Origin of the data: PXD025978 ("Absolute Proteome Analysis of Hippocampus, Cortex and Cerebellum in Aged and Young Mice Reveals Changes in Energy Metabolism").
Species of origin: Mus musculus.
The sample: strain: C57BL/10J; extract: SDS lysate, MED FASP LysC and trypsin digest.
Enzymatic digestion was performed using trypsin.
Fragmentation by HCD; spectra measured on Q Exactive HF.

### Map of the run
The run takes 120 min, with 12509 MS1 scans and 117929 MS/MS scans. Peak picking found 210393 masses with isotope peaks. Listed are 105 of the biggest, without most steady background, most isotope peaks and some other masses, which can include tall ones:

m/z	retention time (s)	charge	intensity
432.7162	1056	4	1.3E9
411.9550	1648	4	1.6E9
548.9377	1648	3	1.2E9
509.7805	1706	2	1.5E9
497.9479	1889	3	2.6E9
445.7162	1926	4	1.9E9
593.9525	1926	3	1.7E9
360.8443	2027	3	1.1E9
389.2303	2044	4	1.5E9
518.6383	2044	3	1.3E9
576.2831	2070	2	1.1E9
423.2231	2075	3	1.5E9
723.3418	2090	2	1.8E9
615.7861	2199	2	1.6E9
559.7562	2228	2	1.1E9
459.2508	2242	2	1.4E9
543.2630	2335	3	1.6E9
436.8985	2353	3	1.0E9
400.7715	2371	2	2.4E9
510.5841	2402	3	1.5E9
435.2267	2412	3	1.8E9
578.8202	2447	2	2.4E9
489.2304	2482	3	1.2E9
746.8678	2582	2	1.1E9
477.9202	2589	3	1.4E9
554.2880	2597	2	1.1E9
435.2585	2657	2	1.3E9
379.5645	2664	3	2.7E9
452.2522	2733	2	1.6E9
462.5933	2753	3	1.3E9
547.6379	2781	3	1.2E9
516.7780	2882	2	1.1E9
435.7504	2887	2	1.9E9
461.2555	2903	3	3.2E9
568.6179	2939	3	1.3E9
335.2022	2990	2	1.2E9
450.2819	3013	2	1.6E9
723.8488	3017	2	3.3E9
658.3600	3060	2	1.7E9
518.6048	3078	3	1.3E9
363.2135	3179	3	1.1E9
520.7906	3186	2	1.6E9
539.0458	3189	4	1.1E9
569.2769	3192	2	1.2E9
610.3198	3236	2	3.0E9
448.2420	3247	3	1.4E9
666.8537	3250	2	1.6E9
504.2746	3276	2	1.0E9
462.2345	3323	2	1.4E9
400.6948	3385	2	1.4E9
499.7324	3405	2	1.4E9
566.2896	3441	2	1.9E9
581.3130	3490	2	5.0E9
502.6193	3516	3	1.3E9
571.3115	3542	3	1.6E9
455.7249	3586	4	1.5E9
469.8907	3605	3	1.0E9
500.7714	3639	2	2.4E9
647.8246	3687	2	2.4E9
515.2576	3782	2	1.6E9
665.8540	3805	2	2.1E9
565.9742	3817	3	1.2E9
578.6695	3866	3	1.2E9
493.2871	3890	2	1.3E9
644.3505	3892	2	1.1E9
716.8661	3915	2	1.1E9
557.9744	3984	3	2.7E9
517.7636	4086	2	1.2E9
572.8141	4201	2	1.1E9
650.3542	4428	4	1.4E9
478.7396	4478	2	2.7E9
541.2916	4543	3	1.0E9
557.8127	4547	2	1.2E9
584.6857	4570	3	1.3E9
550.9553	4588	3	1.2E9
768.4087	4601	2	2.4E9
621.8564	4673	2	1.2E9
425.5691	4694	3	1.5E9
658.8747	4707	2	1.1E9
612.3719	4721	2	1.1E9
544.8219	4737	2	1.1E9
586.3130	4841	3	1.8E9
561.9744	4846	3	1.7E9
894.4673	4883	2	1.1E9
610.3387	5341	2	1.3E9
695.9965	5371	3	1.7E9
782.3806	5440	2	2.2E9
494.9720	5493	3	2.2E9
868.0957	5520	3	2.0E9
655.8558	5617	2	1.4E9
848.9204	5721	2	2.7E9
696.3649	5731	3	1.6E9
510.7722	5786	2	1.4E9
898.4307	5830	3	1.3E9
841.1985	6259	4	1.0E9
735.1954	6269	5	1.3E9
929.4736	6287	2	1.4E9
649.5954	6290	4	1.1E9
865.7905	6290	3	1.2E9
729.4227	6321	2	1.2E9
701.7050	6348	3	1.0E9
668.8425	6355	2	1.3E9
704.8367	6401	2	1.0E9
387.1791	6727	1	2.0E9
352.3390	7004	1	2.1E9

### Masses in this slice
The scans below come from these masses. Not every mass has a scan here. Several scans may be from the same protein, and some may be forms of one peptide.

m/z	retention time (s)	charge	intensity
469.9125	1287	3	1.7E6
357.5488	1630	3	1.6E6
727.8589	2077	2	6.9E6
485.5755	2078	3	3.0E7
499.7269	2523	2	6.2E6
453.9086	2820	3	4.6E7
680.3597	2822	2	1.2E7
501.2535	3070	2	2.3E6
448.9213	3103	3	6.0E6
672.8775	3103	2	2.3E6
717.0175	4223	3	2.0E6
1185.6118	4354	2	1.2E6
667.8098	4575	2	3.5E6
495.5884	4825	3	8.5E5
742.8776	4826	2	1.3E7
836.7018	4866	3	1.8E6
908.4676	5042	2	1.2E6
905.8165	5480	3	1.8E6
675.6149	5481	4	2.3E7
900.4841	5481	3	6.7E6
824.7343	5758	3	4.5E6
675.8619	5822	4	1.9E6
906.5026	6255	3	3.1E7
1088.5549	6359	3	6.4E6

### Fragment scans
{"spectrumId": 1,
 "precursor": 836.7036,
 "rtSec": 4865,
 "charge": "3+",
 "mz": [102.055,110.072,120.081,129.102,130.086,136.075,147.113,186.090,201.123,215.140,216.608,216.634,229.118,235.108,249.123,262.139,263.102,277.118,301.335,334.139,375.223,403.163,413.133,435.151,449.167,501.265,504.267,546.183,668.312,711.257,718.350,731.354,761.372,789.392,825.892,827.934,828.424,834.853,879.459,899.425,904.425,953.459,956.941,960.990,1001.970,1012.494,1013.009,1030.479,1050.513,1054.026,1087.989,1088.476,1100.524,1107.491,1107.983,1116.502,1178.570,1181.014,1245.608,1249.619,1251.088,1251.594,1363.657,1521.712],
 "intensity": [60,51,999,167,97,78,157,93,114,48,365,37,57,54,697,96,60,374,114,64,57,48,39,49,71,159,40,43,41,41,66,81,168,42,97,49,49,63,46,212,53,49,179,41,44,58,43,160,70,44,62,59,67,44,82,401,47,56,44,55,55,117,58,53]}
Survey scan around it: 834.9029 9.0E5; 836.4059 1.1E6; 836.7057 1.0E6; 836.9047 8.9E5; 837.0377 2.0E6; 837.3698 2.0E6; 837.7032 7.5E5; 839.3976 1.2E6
Fragment matches:
* 147.113 = y1 +K
* 262.139 = y2 +D
* 375.223 = y3 +L
* 504.267 = y4 +E
* 1050.513 = y8
* 1178.570 = y9 +Q
* 1249.619 = y10 +A
* 1363.657 = y11 +N
* 1521.712 = y13 +SA
* 761.372 = y13++
* 825.892 = y14++ +E
* 899.425 = y15++ +F
* 956.941 = y16++ +D
* 1030.479 = y17++ +F
* 1087.989 = y18++ +D
* 1116.502 = y19++ +G
* 1181.014 = y20++ +E
* 277.118 = b2 +FE
* 334.139 = b3 +G
* 449.167 = b4 +D
* 711.257 = b6 +FD
* 129.102 = y1-H2O
* 130.086 = y1-NH3
* 1107.491 = y19-H2O++
* 1107.983 = y19-NH3++
* 249.123 = a2
* 201.123 = int. LD-CO
* 229.118 = int. LD
* 235.108 = int. DF-CO
* 263.102 = int. DF
* 435.151 = int. GDFD
* 102.055 = E immonium
* 120.081 = F immonium
Candidate peptides:
1. FEGDFDFESANAQFNREELDK 0.99
From: Protein LSM14 homolog B (Lsm14b, Q8CGC4)

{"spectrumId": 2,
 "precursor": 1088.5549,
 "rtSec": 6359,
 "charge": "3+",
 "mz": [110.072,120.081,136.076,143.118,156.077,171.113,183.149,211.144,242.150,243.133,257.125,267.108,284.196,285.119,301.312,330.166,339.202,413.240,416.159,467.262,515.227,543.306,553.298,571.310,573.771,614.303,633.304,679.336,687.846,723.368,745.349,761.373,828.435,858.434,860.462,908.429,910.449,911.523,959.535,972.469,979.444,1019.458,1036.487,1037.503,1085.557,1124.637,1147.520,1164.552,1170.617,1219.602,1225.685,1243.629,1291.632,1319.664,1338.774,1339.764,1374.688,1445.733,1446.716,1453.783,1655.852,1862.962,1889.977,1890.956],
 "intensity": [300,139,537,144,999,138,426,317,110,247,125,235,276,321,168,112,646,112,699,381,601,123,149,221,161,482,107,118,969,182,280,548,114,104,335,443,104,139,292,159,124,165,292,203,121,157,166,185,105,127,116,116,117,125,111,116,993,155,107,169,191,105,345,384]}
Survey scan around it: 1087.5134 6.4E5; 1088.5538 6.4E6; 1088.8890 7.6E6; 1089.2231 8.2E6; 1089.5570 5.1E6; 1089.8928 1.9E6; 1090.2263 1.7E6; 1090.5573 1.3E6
Fragment matches:
* 156.077 = y1 +H
* 285.119 = y2 +E
* 416.159 = y3 +M
* 515.227 = y4 +V
* 614.303 = y5 +V
* 761.373 = y6 +F
* 908.429 = y7 +F
* 1036.487 = y8 +Q
* 1164.552 = y9 +Q
* 1374.688 = y11 +PL
* 687.846 = y11++
* 1445.733 = y12 +A
* 723.368 = y12++
* 171.113 = b2 +GL
* 284.196 = b3 +I
* 413.240 = b4 +E
* 571.310 = b6 +SA
* 911.523 = b9 +LNL
* 1124.637 = b11 +GR
* 1225.685 = b12 +T
* 1338.774 = b13 +L
* 1453.783 = b14 +D
* 1655.852 = b16 +SD
* 828.435 = b16++
* 1889.977 = b18 +YA
* 267.108 = y2-H2O
* 1019.458 = y8-NH3
* 1147.520 = y9-NH3
* 573.771 = y9-H2O++
* 679.336 = y11-NH3++
* 553.298 = b6-H2O
* 1243.629 = b23-NH3++
* 143.118 = a2
* 183.149 = int. PL-CO
* 211.144 = int. PL
* 242.150 = int. LQ
* 243.133 = int. IE
* 257.125 = int. QQ
* 330.166 = int. IES
* 339.202 = int. PLQ
* 467.262 = int. PLQQ
* 110.072 = H immonium
* 120.081 = F immonium
* 136.076 = Y immonium
Candidate peptides:
1. GLIESALNLGRTLDSDYAPLQQFFVVMEH 0.99
From: Protein RUFY3 (Rufy3, Q9D394)

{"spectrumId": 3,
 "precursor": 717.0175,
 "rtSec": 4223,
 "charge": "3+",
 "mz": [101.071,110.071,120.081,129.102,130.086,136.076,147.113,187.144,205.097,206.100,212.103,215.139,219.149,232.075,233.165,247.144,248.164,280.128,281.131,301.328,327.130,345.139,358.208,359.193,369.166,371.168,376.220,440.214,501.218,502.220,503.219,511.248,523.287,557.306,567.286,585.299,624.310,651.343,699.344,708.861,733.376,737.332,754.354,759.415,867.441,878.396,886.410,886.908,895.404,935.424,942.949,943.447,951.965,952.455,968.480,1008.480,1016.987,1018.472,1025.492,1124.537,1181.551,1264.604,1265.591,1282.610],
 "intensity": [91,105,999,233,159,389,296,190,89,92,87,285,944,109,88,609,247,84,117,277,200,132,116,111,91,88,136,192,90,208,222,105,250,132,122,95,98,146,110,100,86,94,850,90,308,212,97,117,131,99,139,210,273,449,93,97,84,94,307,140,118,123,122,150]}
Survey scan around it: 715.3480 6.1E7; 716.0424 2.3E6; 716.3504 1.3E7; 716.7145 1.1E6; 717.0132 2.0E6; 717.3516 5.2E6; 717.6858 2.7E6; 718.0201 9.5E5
Fragment matches:
* 147.113 = y1 +K
* 248.164 = y2 +T
* 376.220 = y3 +Q
* 523.287 = y4 +F
* 651.343 = y5 +Q
* 754.354 = y6 +C
* 867.441 = y7 +I
* 968.480 = y8 +T
* 1025.492 = y9 +G
* 895.404 = y15++
* 951.965 = y16++ +I
* 247.144 = b2 +VF
* 759.415 = b6
* 1124.537 = b9 +YSD
* 1181.551 = b10 +G
* 1282.610 = b11 +T
* 129.102 = y1-H2O
* 130.086 = y1-NH3
* 358.208 = y3-H2O
* 359.193 = y3-NH3
* 737.332 = y6-NH3
* 369.166 = y6-NH3++
* 1008.480 = y9-NH3
* 886.410 = y15-H2O++
* 886.908 = y15-NH3++
* 943.447 = y16-NH3++
* 1016.987 = y17-NH3++
* 1264.604 = b11-H2O
* 1265.591 = b11-NH3
* 878.396 = b15-H2O++
* 942.949 = b16-NH3++
* 219.149 = a2
* 187.144 = int. TI-CO
* 215.139 = int. TI
* 232.075 = int. CQ
* 101.071 = Q immonium
* 120.081 = F immonium
* 136.076 = Y immonium
Candidate peptides:
1. VFIQRDYSDGTICQFQTK 0.99
From: Golgin subfamily A member 7B (GOLGA7B, Q9D428)

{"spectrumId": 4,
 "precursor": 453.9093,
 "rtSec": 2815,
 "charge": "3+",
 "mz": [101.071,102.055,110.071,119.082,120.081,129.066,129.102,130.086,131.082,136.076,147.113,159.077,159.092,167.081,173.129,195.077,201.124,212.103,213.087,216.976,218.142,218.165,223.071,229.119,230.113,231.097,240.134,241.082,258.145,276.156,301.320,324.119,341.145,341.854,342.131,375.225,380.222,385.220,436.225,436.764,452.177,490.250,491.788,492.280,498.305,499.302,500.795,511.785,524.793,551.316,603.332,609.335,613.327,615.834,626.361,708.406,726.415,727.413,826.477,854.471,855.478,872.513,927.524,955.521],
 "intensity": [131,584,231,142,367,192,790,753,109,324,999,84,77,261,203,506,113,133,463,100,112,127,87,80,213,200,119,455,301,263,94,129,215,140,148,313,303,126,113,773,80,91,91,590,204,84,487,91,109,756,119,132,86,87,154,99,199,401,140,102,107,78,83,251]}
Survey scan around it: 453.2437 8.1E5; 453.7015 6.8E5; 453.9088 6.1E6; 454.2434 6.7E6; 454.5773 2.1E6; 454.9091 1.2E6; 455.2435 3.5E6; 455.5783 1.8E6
Fragment matches:
* 147.113 = y1 +K
* 276.156 = y2 +E
* 375.225 = y3 +V
* 490.250 = y4 +D
* 603.332 = y5 +L
* 380.222 = y6++ +R
* 872.513 = y7 +L
* 436.764 = y7++
* 500.795 = y8++ +Q
* 551.316 = y9++ +T
* 615.834 = y10++ +E
* 129.102 = y1-H2O
* 130.086 = y1-NH3
* 258.145 = y2-H2O
* 491.788 = y8-H2O++
* 492.280 = y8-NH3++
* 241.082 = b2-H2O
* 342.131 = b3-H2O
* 102.055 = a1
* 231.097 = a2
* 201.124 = int. LD-CO
* 212.103 = int. TQ-H2O
* 229.119 = int. LD
* 230.113 = int. TQ
* 385.220 = int. RLD
* 498.305 = int. LRLD
* 499.302 = int. TQLR
* 101.071 = Q immonium
Candidate peptides:
1. EETQLRLDVEK 0.99
From: Protein RUFY3 (Rufy3, Q9D394)

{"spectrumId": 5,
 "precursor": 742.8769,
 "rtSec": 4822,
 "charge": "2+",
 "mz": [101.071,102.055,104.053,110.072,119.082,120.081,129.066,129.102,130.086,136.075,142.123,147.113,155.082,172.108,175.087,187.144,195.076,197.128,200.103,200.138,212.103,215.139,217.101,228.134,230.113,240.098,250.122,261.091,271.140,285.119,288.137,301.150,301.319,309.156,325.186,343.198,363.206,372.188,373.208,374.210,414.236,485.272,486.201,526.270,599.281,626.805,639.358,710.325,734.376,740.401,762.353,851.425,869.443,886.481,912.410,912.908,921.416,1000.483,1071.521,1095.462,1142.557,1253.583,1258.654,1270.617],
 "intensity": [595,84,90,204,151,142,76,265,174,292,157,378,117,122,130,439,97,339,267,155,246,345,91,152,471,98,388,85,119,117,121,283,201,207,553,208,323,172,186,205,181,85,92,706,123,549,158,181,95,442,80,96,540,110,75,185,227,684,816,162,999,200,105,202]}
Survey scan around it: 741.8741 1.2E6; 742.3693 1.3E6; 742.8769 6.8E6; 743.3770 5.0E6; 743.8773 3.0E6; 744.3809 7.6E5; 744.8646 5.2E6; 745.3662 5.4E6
Fragment matches:
* 147.113 = y1 +K
* 250.122 = y2 +C
* 363.206 = y3 +L
* 526.270 = y4 +Y
* 639.358 = y5 +I
* 740.401 = y6 +T
* 869.443 = y7 +E
* 1000.483 = y8 +M
* 1071.521 = y9 +A
* 1142.557 = y10 +A
* 1270.617 = y11 +Q
* 215.139 = b2 +IT
* 343.198 = b3 +Q
* 414.236 = b4 +A
* 485.272 = b5 +A
* 129.102 = y1-H2O
* 130.086 = y1-NH3
* 1253.583 = y11-NH3
* 626.805 = y11-H2O++
* 197.128 = b2-H2O
* 325.186 = b3-H2O
* 599.281 = b6-NH3
* 187.144 = a2
* 172.108 = int. QA-CO
* 200.103 = int. QA
* 212.103 = int. TQ-H2O
* 217.101 = int. LC
* 230.113 = int. TQ
* 261.091 = int. ME
* 271.140 = int. QAA
* 301.150 = int. TQA
* 372.188 = int. TQAA
* 101.071 = Q immonium
* 102.055 = E immonium
* 104.053 = M immonium
* 136.075 = Y immonium
Candidate peptides:
1. ITQAAMETIYLCK 0.99
From: Protein RUFY3 (Rufy3, Q9D394)

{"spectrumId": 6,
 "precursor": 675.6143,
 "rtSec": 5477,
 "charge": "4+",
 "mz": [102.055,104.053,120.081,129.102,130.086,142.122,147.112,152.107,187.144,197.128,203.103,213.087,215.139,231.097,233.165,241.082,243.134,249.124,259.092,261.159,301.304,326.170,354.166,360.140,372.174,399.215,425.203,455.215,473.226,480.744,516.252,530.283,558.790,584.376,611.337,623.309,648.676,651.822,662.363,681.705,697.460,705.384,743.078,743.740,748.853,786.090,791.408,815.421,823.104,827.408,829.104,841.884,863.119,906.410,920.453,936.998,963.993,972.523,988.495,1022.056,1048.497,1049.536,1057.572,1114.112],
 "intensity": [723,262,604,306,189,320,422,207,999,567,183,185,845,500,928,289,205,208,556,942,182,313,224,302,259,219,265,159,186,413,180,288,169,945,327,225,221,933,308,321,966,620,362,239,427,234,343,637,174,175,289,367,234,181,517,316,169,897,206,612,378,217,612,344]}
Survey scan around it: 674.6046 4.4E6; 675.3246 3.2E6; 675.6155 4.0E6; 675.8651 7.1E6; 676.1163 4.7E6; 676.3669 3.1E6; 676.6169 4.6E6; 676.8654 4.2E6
Fragment matches:
* 147.112 = y1 +K
* 662.363 = y5
* 791.408 = y6 +E
* 920.453 = y7 +E
* 1048.497 = y8 +Q
* 936.998 = y15++
* 972.523 = y16++ +A
* 648.676 = y16+++
* 1022.056 = y17++ +V
* 681.705 = y17+++
* 1057.572 = y18++ +A
* 705.384 = y18+++
* 1114.112 = y19++ +L
* 743.078 = y19+++
* 786.090 = y20+++ +E
* 829.104 = y21+++ +E
* 215.139 = b2 +LT
* 473.226 = b4 +EE
* 129.102 = y1-H2O
* 130.086 = y1-NH3
* 516.252 = y8-NH3++
* 623.309 = y10-NH3++
* 963.993 = y16-NH3++
* 197.128 = b2-H2O
* 326.170 = b3-H2O
* 455.215 = b4-H2O
* 187.144 = a2
* 203.103 = int. TE-CO
* 213.087 = int. TE-H2O
* 231.097 = int. TE
* 241.082 = int. EE-H2O
* 243.134 = int. EL
* 259.092 = int. EE
* 354.166 = int. EEL-H2O
* 360.140 = int. TEE
* 372.174 = int. EEL
* 102.055 = E immonium
* 104.053 = M immonium
Candidate peptides:
1. LTEELAVANNRIITLQEEMERVK 0.99
From: Protein RUFY3 (Rufy3, Q9D394)

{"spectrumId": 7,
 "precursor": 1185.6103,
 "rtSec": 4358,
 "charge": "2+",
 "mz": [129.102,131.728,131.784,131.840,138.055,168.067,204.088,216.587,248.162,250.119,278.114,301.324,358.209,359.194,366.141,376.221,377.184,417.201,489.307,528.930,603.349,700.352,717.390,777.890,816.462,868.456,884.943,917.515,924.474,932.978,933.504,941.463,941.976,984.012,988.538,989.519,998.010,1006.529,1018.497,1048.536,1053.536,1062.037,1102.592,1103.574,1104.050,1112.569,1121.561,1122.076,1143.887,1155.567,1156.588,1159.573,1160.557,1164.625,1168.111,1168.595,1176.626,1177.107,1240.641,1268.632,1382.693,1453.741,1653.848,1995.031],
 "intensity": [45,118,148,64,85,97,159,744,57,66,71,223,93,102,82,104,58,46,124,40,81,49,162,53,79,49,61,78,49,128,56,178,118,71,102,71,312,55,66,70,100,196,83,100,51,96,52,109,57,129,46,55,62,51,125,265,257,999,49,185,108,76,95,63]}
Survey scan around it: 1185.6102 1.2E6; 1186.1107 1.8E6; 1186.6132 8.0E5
Fragment matches:
* 248.162 = y2 +TK
* 376.221 = y3 +Q
* 489.307 = y4 +L
* 603.349 = y5 +N
* 717.390 = y6 +N
* 816.462 = y7 +V
* 917.515 = y8 +T
* 988.538 = y9 +A
* 1102.592 = y10 +N
* 278.114 = b2 +NY
* 377.184 = b3 +V
* 1018.497 = b8
* 1155.567 = b9 +H
* 1268.632 = b10 +L
* 1382.693 = b11 +N
* 1453.741 = b12 +A
* 777.890 = b13++ +T
* 1653.848 = b14 +V
* 941.463 = b16++ +NN
* 1995.031 = b17 +L
* 998.010 = b17++
* 1062.037 = b18++ +Q
* 1112.569 = b19++ +T
* 129.102 = y1-H2O
* 358.209 = y3-H2O
* 359.194 = y3-NH3
* 700.352 = y6-NH3
* 1053.536 = b18-NH3++
* 1103.574 = b19-H2O++
* 1104.050 = b19-NH3++
* 250.119 = a2
* 1240.641 = a10
* 1176.626 = precursor-H2O++
* 1177.107 = precursor-NH3++
Candidate peptides:
1. NYVEELNRHLNATVNNLQTK 0.99
From: Protein RUFY3 (Rufy3, Q9D394)

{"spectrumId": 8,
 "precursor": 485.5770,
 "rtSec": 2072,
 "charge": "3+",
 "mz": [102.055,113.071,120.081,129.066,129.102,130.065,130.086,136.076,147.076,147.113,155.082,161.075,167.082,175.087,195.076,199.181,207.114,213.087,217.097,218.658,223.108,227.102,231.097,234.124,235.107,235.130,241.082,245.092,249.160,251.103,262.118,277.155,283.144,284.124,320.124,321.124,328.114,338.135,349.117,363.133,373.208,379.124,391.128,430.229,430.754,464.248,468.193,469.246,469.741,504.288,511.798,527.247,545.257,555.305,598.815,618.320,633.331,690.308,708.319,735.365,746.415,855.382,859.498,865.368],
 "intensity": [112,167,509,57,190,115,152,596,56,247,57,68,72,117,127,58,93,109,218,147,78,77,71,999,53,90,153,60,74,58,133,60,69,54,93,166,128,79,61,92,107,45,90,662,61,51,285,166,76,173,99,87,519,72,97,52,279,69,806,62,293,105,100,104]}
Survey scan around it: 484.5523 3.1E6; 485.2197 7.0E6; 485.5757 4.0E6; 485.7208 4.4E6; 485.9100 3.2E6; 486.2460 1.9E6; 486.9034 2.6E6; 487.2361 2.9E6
Fragment matches:
* 147.113 = y1 +K
* 504.288 = y4 +SNR
* 633.331 = y5 +E
* 746.415 = y6 +L
* 859.498 = y7 +L
* 555.305 = y9++ +SY
* 598.815 = y10++ +S
* 129.102 = y1-H2O
* 130.086 = y1-NH3
* 241.082 = b2-H2O
* 328.114 = b3-H2O
* 102.055 = a1
* 231.097 = a2
* 320.124 = int. SSY-H2O
* 338.135 = int. SSY
* 136.076 = Y immonium
Candidate peptides:
1. EESSYLLESNRK 0.99
From: Protein RUFY3 (Rufy3, Q9D394)
Likely also present: NFYDGPEK, 2+, precursor 485.22. Ions: b2 262.118, y3 373.208, y4 430.229, y5 545.257, y6 708.319, y7 855.382

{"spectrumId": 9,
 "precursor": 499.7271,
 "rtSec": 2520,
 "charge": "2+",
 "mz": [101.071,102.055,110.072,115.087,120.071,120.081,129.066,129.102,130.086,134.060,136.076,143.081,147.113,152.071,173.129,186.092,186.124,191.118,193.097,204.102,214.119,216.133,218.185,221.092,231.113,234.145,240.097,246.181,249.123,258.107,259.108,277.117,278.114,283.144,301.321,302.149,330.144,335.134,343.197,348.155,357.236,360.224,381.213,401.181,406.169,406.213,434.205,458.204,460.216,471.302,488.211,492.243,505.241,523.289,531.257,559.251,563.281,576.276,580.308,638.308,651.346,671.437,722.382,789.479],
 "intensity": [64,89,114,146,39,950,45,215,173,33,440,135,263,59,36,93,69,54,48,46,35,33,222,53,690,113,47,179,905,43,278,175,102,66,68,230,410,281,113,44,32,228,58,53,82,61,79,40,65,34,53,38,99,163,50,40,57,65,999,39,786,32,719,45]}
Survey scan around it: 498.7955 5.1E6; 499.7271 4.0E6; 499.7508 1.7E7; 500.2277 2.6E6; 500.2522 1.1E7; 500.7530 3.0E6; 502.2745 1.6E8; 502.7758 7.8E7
Fragment matches: -
Candidate peptides: no reliable match
Several fragments fit a peptide of similar m/z: EFAAGYNVK, 2+, precursor 499.75. Ions: y1 147.113, y2 246.181, b2 277.117, b3 348.155, y3 360.224, y4 523.289, y5 580.308, y6 651.346, y7 722.382

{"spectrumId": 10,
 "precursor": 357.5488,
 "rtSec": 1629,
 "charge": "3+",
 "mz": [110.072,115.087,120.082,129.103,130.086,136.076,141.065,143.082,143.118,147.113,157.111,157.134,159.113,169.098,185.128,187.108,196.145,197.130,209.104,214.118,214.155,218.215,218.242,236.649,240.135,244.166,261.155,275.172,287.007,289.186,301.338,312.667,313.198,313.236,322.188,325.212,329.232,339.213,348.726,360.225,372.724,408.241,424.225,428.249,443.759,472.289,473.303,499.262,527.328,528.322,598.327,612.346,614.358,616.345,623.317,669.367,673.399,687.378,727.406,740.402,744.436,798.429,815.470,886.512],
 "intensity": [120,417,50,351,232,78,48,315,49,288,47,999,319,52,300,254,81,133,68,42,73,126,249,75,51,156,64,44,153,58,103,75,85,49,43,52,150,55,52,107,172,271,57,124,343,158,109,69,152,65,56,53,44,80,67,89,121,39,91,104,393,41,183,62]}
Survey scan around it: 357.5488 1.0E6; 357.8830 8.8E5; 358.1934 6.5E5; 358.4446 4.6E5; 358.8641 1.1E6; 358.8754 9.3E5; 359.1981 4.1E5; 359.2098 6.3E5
Fragment matches:
* 147.113 = y1 +K
* 275.172 = y2 +Q
* 673.399 = y5 +ERL
* 744.436 = y6 +A
* 372.724 = y6++
* 815.470 = y7 +A
* 408.241 = y7++
* 886.512 = y8 +A
* 443.759 = y8++
* 185.128 = b2 +AL
* 129.103 = y1-H2O
* 130.086 = y1-NH3
* 527.328 = y4-NH3
* 727.406 = y6-NH3
* 157.134 = a2
* 115.087 = int. AA-CO
* 143.082 = int. AA
* 214.118 = int. AAA
Candidate peptides:
1. ALAAAERLQK 0.99
From: Ubiquitin-like modifier-activating enzyme ATG7 (Atg7, Q9D906)

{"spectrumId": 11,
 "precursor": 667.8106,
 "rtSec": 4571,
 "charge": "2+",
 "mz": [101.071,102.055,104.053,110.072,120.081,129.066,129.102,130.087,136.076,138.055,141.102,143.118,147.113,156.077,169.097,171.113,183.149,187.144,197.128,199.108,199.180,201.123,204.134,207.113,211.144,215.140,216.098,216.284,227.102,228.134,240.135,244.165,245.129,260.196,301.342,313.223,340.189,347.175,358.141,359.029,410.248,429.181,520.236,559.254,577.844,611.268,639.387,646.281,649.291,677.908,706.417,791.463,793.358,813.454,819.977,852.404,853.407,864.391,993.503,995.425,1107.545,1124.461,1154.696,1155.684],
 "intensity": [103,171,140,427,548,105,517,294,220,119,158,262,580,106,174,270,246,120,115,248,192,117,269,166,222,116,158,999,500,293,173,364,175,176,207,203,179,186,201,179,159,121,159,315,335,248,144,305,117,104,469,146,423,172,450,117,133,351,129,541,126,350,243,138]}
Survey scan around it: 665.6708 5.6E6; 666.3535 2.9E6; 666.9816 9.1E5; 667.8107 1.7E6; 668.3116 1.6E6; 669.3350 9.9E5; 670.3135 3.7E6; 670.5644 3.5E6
Fragment matches:
* 147.113 = y1 +K
* 244.165 = y2 +P
* 347.175 = y3 +C
* 559.254 = y5 +PD
* 646.281 = y6 +S
* 793.358 = y7 +F
* 864.391 = y8 +A
* 995.425 = y9 +M
* 1124.461 = y10 +E
* 611.268 = y11++ +P
* 211.144 = b2 +LP
* 340.189 = b3 +E
* 129.102 = y1-H2O
* 130.087 = y1-NH3
* 183.149 = a2
* 358.141 = int. PEM
* 429.181 = int. PEMA
* 102.055 = E immonium
* 104.053 = M immonium
* 120.081 = F immonium
Candidate peptides:
1. LPEMAFSPDCPK 0.99
From: Ubiquitin-like modifier-activating enzyme ATG7 (Atg7, Q9D906)

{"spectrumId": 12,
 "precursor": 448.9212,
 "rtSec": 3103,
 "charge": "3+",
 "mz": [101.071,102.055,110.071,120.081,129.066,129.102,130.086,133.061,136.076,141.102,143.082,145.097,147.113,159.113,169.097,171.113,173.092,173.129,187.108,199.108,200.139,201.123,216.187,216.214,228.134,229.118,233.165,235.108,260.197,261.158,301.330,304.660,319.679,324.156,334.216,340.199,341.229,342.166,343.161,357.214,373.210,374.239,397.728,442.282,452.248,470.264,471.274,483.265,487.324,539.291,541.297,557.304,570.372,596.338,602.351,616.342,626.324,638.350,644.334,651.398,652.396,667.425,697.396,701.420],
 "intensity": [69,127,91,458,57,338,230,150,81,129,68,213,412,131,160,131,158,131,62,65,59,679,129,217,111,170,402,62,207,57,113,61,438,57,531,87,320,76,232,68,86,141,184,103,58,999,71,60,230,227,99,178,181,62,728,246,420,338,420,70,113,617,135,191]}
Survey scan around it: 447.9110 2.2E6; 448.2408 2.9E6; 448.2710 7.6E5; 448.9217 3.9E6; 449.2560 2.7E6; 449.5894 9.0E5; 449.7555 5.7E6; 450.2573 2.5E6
Fragment matches:
* 147.113 = y1 +K
* 260.197 = y2 +L
* 374.239 = y3 +N
* 487.324 = y4 +L
* 602.351 = y5 +D
* 701.420 = y6 +V
* 341.229 = b3 +RLA
* 557.304 = b5 +ES
* 644.334 = b6 +S
* 129.102 = y1-H2O
* 130.086 = y1-NH3
* 357.214 = y3-NH3
* 539.291 = b5-H2O
* 626.324 = b6-H2O
* 616.342 = a6
* 343.161 = int. DLN
* 102.055 = E immonium
Candidate peptides:
1. RLAESSVDLNLK 0.99
From: Ubiquitin-like modifier-activating enzyme ATG7 (Atg7, Q9D906)

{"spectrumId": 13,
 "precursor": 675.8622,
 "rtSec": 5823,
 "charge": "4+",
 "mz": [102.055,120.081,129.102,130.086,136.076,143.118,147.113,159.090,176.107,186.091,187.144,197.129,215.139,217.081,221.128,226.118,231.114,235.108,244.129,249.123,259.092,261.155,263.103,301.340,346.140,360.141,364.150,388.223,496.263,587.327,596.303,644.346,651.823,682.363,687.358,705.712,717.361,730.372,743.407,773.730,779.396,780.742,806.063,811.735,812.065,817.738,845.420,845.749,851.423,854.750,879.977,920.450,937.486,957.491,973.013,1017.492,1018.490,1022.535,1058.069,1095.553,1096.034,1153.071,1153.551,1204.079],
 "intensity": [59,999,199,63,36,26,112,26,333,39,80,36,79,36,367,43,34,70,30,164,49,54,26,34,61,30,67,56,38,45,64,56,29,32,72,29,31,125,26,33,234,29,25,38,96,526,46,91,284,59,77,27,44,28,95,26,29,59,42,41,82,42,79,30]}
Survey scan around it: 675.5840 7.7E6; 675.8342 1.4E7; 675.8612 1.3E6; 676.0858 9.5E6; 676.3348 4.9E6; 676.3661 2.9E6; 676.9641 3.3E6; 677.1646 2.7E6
Against scan 6, this peptide measures about 0.99 Da heavier. Recurring here: scan 6's b2, y1 and y7. Shifted by that mass, divided by the ion's charge: that scan's y15++ to 937.486, y16++ to 973.013, y17++ to 1022.535, y18++ to 1058.069, y18+++ to 705.712.
Fragment matches:
* 147.113 = y1 +K
* 920.450 = y7
* 879.977 = y14++
* 937.486 = y15++ +N[Deamidated]
* 973.013 = y16++ +A
* 1022.535 = y17++ +V
* 1058.069 = y18++ +A
* 705.712 = y18+++
* 743.407 = y19+++ +L
* 215.139 = b2 +LT
* 129.102 = y1-H2O
* 130.086 = y1-NH3
* 197.129 = b2-H2O
* 187.144 = a2
* 102.055 = E immonium
Candidate peptides:
1. LTEELAVAN[Deamidated]NRIITLQEEMERVK 0.80
2. LTEELAVANN[Deamidated]RIITLQEEMERVK 0.05
Too few site-determining ions to place the modification firmly.
From: Protein RUFY3 (Rufy3, Q9D394)

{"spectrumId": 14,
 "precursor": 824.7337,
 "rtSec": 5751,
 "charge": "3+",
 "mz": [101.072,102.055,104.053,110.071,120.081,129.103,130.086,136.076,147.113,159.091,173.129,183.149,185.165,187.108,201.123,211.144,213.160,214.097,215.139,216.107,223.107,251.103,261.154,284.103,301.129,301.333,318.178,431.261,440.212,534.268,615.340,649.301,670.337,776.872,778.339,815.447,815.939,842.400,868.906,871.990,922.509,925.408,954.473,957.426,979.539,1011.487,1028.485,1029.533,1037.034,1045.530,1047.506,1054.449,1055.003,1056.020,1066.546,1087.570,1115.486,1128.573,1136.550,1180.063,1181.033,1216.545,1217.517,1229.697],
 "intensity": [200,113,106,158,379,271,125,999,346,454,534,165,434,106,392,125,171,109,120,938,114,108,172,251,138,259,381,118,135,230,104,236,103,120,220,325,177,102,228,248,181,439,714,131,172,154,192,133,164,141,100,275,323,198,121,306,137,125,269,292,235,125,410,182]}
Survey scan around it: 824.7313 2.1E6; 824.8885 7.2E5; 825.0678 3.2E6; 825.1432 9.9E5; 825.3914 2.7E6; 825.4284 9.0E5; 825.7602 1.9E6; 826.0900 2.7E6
Fragment matches:
* 147.113 = y1 +K
* 261.154 = y3 +GG
* 318.178 = y4 +G
* 431.261 = y5 +L
* 534.268 = y6 +C
* 649.301 = y7 +D
* 778.339 = y8 +E
* 925.408 = y9 +F
* 1054.449 = y10 +E
* 1217.517 = y11 +Y
* 954.473 = y17++
* 1011.487 = y18++ +N
* 1055.003 = y19++ +S
* 1136.550 = y20++ +Y
* 1180.063 = y21++ +S
* 201.123 = b2 +IS
* 1045.530 = b9
* 129.103 = y1-H2O
* 130.086 = y1-NH3
* 187.108 = y2-NH3
* 173.129 = a2
* 183.149 = int. PL-CO
* 211.144 = int. PL
* 223.107 = int. SY-CO
* 251.103 = int. SY
* 101.072 = Q immonium
* 102.055 = E immonium
* 120.081 = F immonium
* 136.076 = Y immonium
Candidate peptides:
1. ISYSNPVRQPLYEFEDCLGGGK 0.99
From: Ubiquitin-like modifier-activating enzyme ATG7 (Atg7, Q9D906)

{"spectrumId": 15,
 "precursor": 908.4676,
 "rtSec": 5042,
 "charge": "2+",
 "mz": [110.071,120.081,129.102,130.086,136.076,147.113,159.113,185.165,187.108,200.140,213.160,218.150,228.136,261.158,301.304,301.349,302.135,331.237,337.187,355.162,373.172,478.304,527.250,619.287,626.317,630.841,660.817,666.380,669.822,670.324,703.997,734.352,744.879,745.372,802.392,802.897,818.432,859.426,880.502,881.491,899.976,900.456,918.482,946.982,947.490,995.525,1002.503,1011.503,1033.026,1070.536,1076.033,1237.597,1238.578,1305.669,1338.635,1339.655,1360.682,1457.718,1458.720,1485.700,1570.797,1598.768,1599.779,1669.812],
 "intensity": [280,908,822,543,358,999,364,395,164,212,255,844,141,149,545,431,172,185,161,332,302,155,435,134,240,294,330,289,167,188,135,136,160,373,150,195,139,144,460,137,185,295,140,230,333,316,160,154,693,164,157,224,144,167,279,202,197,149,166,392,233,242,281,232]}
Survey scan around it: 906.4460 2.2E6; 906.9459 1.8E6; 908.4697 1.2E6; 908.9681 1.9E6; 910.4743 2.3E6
Fragment matches:
* 147.113 = y1 +K
* 218.150 = y2 +A
* 331.237 = y3 +L
* 478.304 = y4 +F
* 1360.682 = y11
* 744.879 = y12++ +Q
* 802.392 = y13++ +D
* 213.160 = b2 +VL
* 1237.597 = b10
* 1338.635 = b11 +T
* 669.822 = b11++
* 1485.700 = b12 +F
* 1598.768 = b13 +L
* 1669.812 = b14 +A
* 129.102 = y1-H2O
* 130.086 = y1-NH3
* 200.140 = y2-H2O
* 660.817 = b11-H2O++
* 734.352 = b12-H2O++
* 185.165 = a2
* 1570.797 = a13
* 120.081 = F immonium
* 136.076 = Y immonium
* 670.324 = b11++ M+1
* 802.897 = y13++ M+1
* 1599.779 = b13 M+1
Candidate peptides:
1. VLDQYEREGFTFLAK 0.99
From: Ubiquitin-like modifier-activating enzyme ATG7 (Atg7, Q9D906)

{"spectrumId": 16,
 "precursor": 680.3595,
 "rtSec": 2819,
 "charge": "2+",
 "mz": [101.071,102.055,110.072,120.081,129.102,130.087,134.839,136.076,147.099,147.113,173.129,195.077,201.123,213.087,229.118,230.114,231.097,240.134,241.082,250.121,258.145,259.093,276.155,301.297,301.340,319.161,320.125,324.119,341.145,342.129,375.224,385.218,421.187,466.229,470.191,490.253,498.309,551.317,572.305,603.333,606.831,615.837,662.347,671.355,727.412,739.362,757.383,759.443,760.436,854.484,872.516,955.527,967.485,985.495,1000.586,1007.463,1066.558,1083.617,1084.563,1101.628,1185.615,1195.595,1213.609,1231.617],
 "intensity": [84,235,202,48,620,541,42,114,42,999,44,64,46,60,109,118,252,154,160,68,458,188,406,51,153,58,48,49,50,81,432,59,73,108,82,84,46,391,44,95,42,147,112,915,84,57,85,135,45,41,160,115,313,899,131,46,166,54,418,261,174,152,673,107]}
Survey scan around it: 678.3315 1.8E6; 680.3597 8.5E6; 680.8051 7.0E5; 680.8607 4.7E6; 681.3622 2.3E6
Same neutral mass as scan 4, at another charge and at about the same time. Recurring here: scan 4's y1, y2, y3, y4, y5, y7, y9++ and y10++.
Fragment matches:
* 147.113 = y1 +K
* 276.155 = y2 +E
* 375.224 = y3 +V
* 490.253 = y4 +D
* 603.333 = y5 +L
* 759.443 = y6 +R
* 872.516 = y7 +L
* 1000.586 = y8 +Q
* 1101.628 = y9 +T
* 551.317 = y9++
* 615.837 = y10++ +E
* 259.093 = b2 +EE
* 757.383 = b6
* 985.495 = b8 +LD
* 1084.563 = b9 +V
* 1213.609 = b10 +E
* 129.102 = y1-H2O
* 130.087 = y1-NH3
* 258.145 = y2-H2O
* 1083.617 = y9-H2O
* 606.831 = y10-H2O++
* 241.082 = b2-H2O
* 342.129 = b3-H2O
* 470.191 = b4-H2O
* 967.485 = b8-H2O
* 1066.558 = b9-H2O
* 1195.595 = b10-H2O
* 102.055 = a1
* 231.097 = a2
* 1185.615 = a10
* 671.355 = precursor-H2O++
* 201.123 = int. LD-CO
* 229.118 = int. LD
* 230.114 = int. TQ
* 385.218 = int. RLD
* 101.071 = Q immonium
Candidate peptides:
1. EETQLRLDVEK 0.99
From: Protein RUFY3 (Rufy3, Q9D394)

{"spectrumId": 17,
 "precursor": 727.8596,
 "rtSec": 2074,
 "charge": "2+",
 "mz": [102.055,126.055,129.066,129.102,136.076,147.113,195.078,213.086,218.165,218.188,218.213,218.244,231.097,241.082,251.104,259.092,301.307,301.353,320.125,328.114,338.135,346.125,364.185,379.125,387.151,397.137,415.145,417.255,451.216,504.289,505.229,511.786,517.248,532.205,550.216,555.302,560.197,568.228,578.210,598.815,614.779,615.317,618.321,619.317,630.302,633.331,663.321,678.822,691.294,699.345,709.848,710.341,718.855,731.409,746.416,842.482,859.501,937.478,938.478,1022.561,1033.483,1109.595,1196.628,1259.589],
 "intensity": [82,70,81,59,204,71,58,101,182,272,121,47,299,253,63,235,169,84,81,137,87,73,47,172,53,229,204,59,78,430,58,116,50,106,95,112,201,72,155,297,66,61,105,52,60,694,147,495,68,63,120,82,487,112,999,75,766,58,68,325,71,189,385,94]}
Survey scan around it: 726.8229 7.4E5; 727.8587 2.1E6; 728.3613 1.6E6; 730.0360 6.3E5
Same neutral mass as scan 8, at another charge and at about the same time. The peaks in common include that scan's y1, y4, y5, y6, y7, y9++ and y10++.
Fragment matches:
* 147.113 = y1 +K
* 417.255 = y3 +NR
* 504.289 = y4 +S
* 633.331 = y5 +E
* 746.416 = y6 +L
* 859.501 = y7 +L
* 1022.561 = y8 +Y
* 511.786 = y8++
* 1109.595 = y9 +S
* 555.302 = y9++
* 1196.628 = y10 +S
* 598.815 = y10++
* 259.092 = b2 +EE
* 346.125 = b3 +S
* 129.102 = y1-H2O
* 615.317 = y5-H2O
* 241.082 = b2-H2O
* 328.114 = b3-H2O
* 415.145 = b4-H2O
* 578.210 = b5-H2O
* 691.294 = b6-H2O
* 102.055 = a1
* 231.097 = a2
* 718.855 = precursor-H2O++
* 251.104 = int. SY
* 320.125 = int. SSY-H2O
* 338.135 = int. SSY
* 364.185 = int. SYL
* 451.216 = int. SSYL
* 136.076 = Y immonium
Candidate peptides:
1. EESSYLLESNRK 0.99
From: Protein RUFY3 (Rufy3, Q9D394)

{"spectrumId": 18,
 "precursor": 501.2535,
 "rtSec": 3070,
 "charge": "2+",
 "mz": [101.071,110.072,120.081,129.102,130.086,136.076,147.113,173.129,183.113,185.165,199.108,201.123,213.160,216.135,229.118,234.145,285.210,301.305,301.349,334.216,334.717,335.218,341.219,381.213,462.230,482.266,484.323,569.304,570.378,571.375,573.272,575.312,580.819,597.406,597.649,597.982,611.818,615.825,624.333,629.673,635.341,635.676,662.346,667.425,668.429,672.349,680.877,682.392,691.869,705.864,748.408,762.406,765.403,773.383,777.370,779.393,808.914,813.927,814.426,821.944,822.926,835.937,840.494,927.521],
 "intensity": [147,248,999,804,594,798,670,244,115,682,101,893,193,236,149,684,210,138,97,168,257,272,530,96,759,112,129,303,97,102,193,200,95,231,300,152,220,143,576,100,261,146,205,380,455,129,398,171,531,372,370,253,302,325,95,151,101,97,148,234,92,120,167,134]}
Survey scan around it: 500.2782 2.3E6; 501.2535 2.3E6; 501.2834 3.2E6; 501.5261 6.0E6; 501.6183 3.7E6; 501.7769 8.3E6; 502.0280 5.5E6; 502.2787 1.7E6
Fragment matches:
* 147.113 = y1 +K
* 341.219 = y3 +PP
* 573.272 = y5 +CE
* 672.349 = y6 +V
* 773.383 = y7 +T
* 229.118 = b2 +DI
* 129.102 = y1-H2O
* 130.086 = y1-NH3
* 201.123 = a2
Candidate peptides:
1. DITVCEPPK 0.60
2. DLTVCEPPK 0.35
Mass alone cannot separate the I and L versions.
From: Protein LSM14 homolog B (Lsm14b, Q8CGC4) (or a close relative)

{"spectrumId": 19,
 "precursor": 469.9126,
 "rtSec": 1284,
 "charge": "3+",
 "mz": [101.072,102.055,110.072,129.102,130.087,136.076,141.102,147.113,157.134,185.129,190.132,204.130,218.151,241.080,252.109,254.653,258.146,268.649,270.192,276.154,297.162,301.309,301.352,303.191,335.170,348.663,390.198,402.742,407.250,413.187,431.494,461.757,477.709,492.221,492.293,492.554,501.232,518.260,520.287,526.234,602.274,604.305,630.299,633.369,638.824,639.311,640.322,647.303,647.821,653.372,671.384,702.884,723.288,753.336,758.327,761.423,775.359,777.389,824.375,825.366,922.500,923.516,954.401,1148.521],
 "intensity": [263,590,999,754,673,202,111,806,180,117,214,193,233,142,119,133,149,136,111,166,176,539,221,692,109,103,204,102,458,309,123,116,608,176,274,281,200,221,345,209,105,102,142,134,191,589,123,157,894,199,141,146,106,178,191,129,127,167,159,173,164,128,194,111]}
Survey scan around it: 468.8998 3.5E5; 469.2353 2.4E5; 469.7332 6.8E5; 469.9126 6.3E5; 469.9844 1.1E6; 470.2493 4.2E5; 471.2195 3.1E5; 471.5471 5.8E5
Fragment matches:
* 147.113 = y1 +K
* 276.154 = y2 +E
* 390.198 = y3 +N
* 518.260 = y4 +Q
* 647.303 = y5 +E
* 775.359 = y6 +Q
* 604.305 = y9++ +RYI
* 647.821 = y10++ +S
* 520.287 = b4
* 633.369 = b5 +I
* 761.423 = b6 +Q
* 129.102 = y1-H2O
* 130.087 = y1-NH3
* 258.146 = y2-H2O
* 501.232 = y4-NH3
* 758.327 = y6-NH3
* 638.824 = y10-H2O++
* 639.311 = y10-NH3++
* 492.293 = a4
* 101.072 = Q immonium
* 102.055 = E immonium
* 136.076 = Y immonium
Candidate peptides:
1. ISRYIQEQNEK 0.99
From: Golgin subfamily A member 7B (GOLGA7B, Q9D428)

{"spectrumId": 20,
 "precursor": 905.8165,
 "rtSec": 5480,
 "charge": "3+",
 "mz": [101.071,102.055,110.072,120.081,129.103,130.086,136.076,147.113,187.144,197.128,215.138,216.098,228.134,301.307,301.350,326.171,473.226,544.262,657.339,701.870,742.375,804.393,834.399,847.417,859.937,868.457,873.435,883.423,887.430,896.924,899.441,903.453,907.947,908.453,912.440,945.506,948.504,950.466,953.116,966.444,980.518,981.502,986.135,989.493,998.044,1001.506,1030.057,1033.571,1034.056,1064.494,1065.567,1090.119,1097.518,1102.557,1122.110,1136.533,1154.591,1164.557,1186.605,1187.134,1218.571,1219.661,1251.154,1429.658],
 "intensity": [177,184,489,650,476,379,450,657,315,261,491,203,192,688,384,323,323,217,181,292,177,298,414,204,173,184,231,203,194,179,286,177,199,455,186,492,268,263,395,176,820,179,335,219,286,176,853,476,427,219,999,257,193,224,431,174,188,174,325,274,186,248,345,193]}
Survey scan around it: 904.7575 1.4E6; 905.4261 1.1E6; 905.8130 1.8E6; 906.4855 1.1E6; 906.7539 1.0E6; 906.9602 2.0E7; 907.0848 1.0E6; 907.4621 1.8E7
Against scan 6, the neutral mass is about 16.00 Da heavier. Shared peaks include that scan's b2, b4 and y1. Shifted by that mass, divided by the ion's charge: scan 6's y8 to 1064.494, y16++ to 980.518, y17++ to 1030.057, y18++ to 1065.567, y19++ to 1122.110.
Fragment matches:
* 147.113 = y1 +K
* 1064.494 = y8
* 980.518 = y16++
* 1030.057 = y17++ +V
* 1065.567 = y18++ +A
* 1122.110 = y19++ +L
* 1251.154 = y21++ +EE
* 215.138 = b2 +LT
* 473.226 = b4 +EE
* 657.339 = b6 +LA
* 129.103 = y1-H2O
* 130.086 = y1-NH3
* 1033.571 = y18-CH4SO++
* 1090.119 = y19-CH4SO++
* 197.128 = b2-H2O
* 326.171 = b3-H2O
* 187.144 = a2
* 101.071 = Q immonium
* 102.055 = E immonium
Candidate peptides:
1. LTEELAVANNRIITLQEEM[Oxidation]ERVK 0.90
From: Protein RUFY3 (Rufy3, Q9D394)

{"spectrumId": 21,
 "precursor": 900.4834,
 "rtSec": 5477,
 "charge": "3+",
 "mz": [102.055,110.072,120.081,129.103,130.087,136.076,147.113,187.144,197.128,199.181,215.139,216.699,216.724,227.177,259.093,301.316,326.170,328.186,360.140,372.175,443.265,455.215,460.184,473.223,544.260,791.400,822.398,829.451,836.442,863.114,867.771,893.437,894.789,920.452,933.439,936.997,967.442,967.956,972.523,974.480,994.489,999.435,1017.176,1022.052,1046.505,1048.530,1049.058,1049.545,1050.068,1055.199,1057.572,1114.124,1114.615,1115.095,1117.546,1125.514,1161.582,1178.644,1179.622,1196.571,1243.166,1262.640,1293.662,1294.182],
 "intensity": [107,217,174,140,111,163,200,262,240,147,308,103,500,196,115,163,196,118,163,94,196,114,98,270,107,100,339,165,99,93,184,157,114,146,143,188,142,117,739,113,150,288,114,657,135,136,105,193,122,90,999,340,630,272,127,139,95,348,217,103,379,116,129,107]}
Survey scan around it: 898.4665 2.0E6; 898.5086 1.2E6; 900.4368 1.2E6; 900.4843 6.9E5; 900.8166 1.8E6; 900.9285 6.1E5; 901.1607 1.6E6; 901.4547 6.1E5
Same neutral mass as scan 6, in a different charge state and at about the same time. Shared peaks include that scan's y1, y6, y7, y15++, y16++, y17++, y18++ and y19++.
Fragment matches:
* 147.113 = y1 +K
* 791.400 = y6
* 920.452 = y7 +E
* 1161.582 = y9 +LQ
* 1262.640 = y10 +T
* 936.997 = y15++
* 972.523 = y16++ +A
* 1022.052 = y17++ +V
* 1057.572 = y18++ +A
* 1114.124 = y19++ +L
* 1178.644 = y20++ +E
* 1243.166 = y21++ +E
* 1293.662 = y22++ +T
* 215.139 = b2 +LT
* 473.223 = b4 +EE
* 129.103 = y1-H2O
* 130.087 = y1-NH3
* 1049.058 = y18-NH3++
* 197.128 = b2-H2O
* 326.170 = b3-H2O
* 455.215 = b4-H2O
* 187.144 = a2
* 199.181 = int. II-CO
* 227.177 = int. II
* 259.093 = int. EE
* 360.140 = int. TEE
* 372.175 = int. EEL
* 102.055 = E immonium
Candidate peptides:
1. LTEELAVANNRIITLQEEMERVK 0.99
From: Protein RUFY3 (Rufy3, Q9D394)

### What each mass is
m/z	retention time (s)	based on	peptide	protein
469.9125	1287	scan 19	ISRYIQEQNEK	GOLGA7B
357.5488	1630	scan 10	ALAAAERLQK	Atg7
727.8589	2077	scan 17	EESSYLLESNRK	Rufy3
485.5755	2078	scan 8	EESSYLLESNRK	Rufy3
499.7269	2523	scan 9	unassigned	-
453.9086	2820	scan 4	EETQLRLDVEK	Rufy3
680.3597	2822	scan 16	EETQLRLDVEK	Rufy3
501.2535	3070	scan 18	DITVCEPPK (I or L uncertain)	Lsm14b (or a close relative)
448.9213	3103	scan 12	RLAESSVDLNLK	Atg7
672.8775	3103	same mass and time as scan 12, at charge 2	RLAESSVDLNLK	Atg7
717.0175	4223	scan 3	VFIQRDYSDGTICQFQTK	GOLGA7B
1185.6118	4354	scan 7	NYVEELNRHLNATVNNLQTK	Rufy3
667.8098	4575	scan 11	LPEMAFSPDCPK	Atg7
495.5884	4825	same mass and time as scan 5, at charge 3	ITQAAMETIYLCK	Rufy3
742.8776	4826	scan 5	ITQAAMETIYLCK	Rufy3
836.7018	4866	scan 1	FEGDFDFESANAQFNREELDK	Lsm14b
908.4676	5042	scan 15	VLDQYEREGFTFLAK	Atg7
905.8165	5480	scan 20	LTEELAVANNRIITLQEEM[Oxidation]ERVK	Rufy3
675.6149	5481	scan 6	LTEELAVANNRIITLQEEMERVK	Rufy3
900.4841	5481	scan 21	LTEELAVANNRIITLQEEMERVK	Rufy3
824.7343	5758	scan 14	ISYSNPVRQPLYEFEDCLGGGK	Atg7
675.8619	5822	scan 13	LTEELAVAN[Deamidated]NRIITLQEEMERVK (site uncertain)	Rufy3
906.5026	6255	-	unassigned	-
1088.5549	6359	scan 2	GLIESALNLGRTLDSDYAPLQQFFVVMEH	Rufy3

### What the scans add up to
- Scans 1 and 18: 2 peptides of Protein LSM14 homolog B (Lsm14b, Q8CGC4). These scans cover residues 76-84 and 249-269 of its 385 residues. 1 of the peptides could also come from a close relative.
- Scans 2, 4, 5, 6, 7, 8, 13, 16, 17, 20 and 21: 6 peptides of Protein RUFY3 (Rufy3, Q9D394). These scans cover residues 18-30, 82-110, 265-284, 295-329 and 351-361 of its 469 residues.
- Scans 3 and 19: 2 peptides of Golgin subfamily A member 7B (GOLGA7B, Q9D428). These scans cover residues 21-38 and 102-112 of its 167 residues.
- Scans 10, 11, 12, 14 and 15: 5 peptides of Ubiquitin-like modifier-activating enzyme ATG7 (Atg7, Q9D906). These scans cover residues 285-296, 323-334, 386-407, 410-419 and 648-662 of its 698 residues.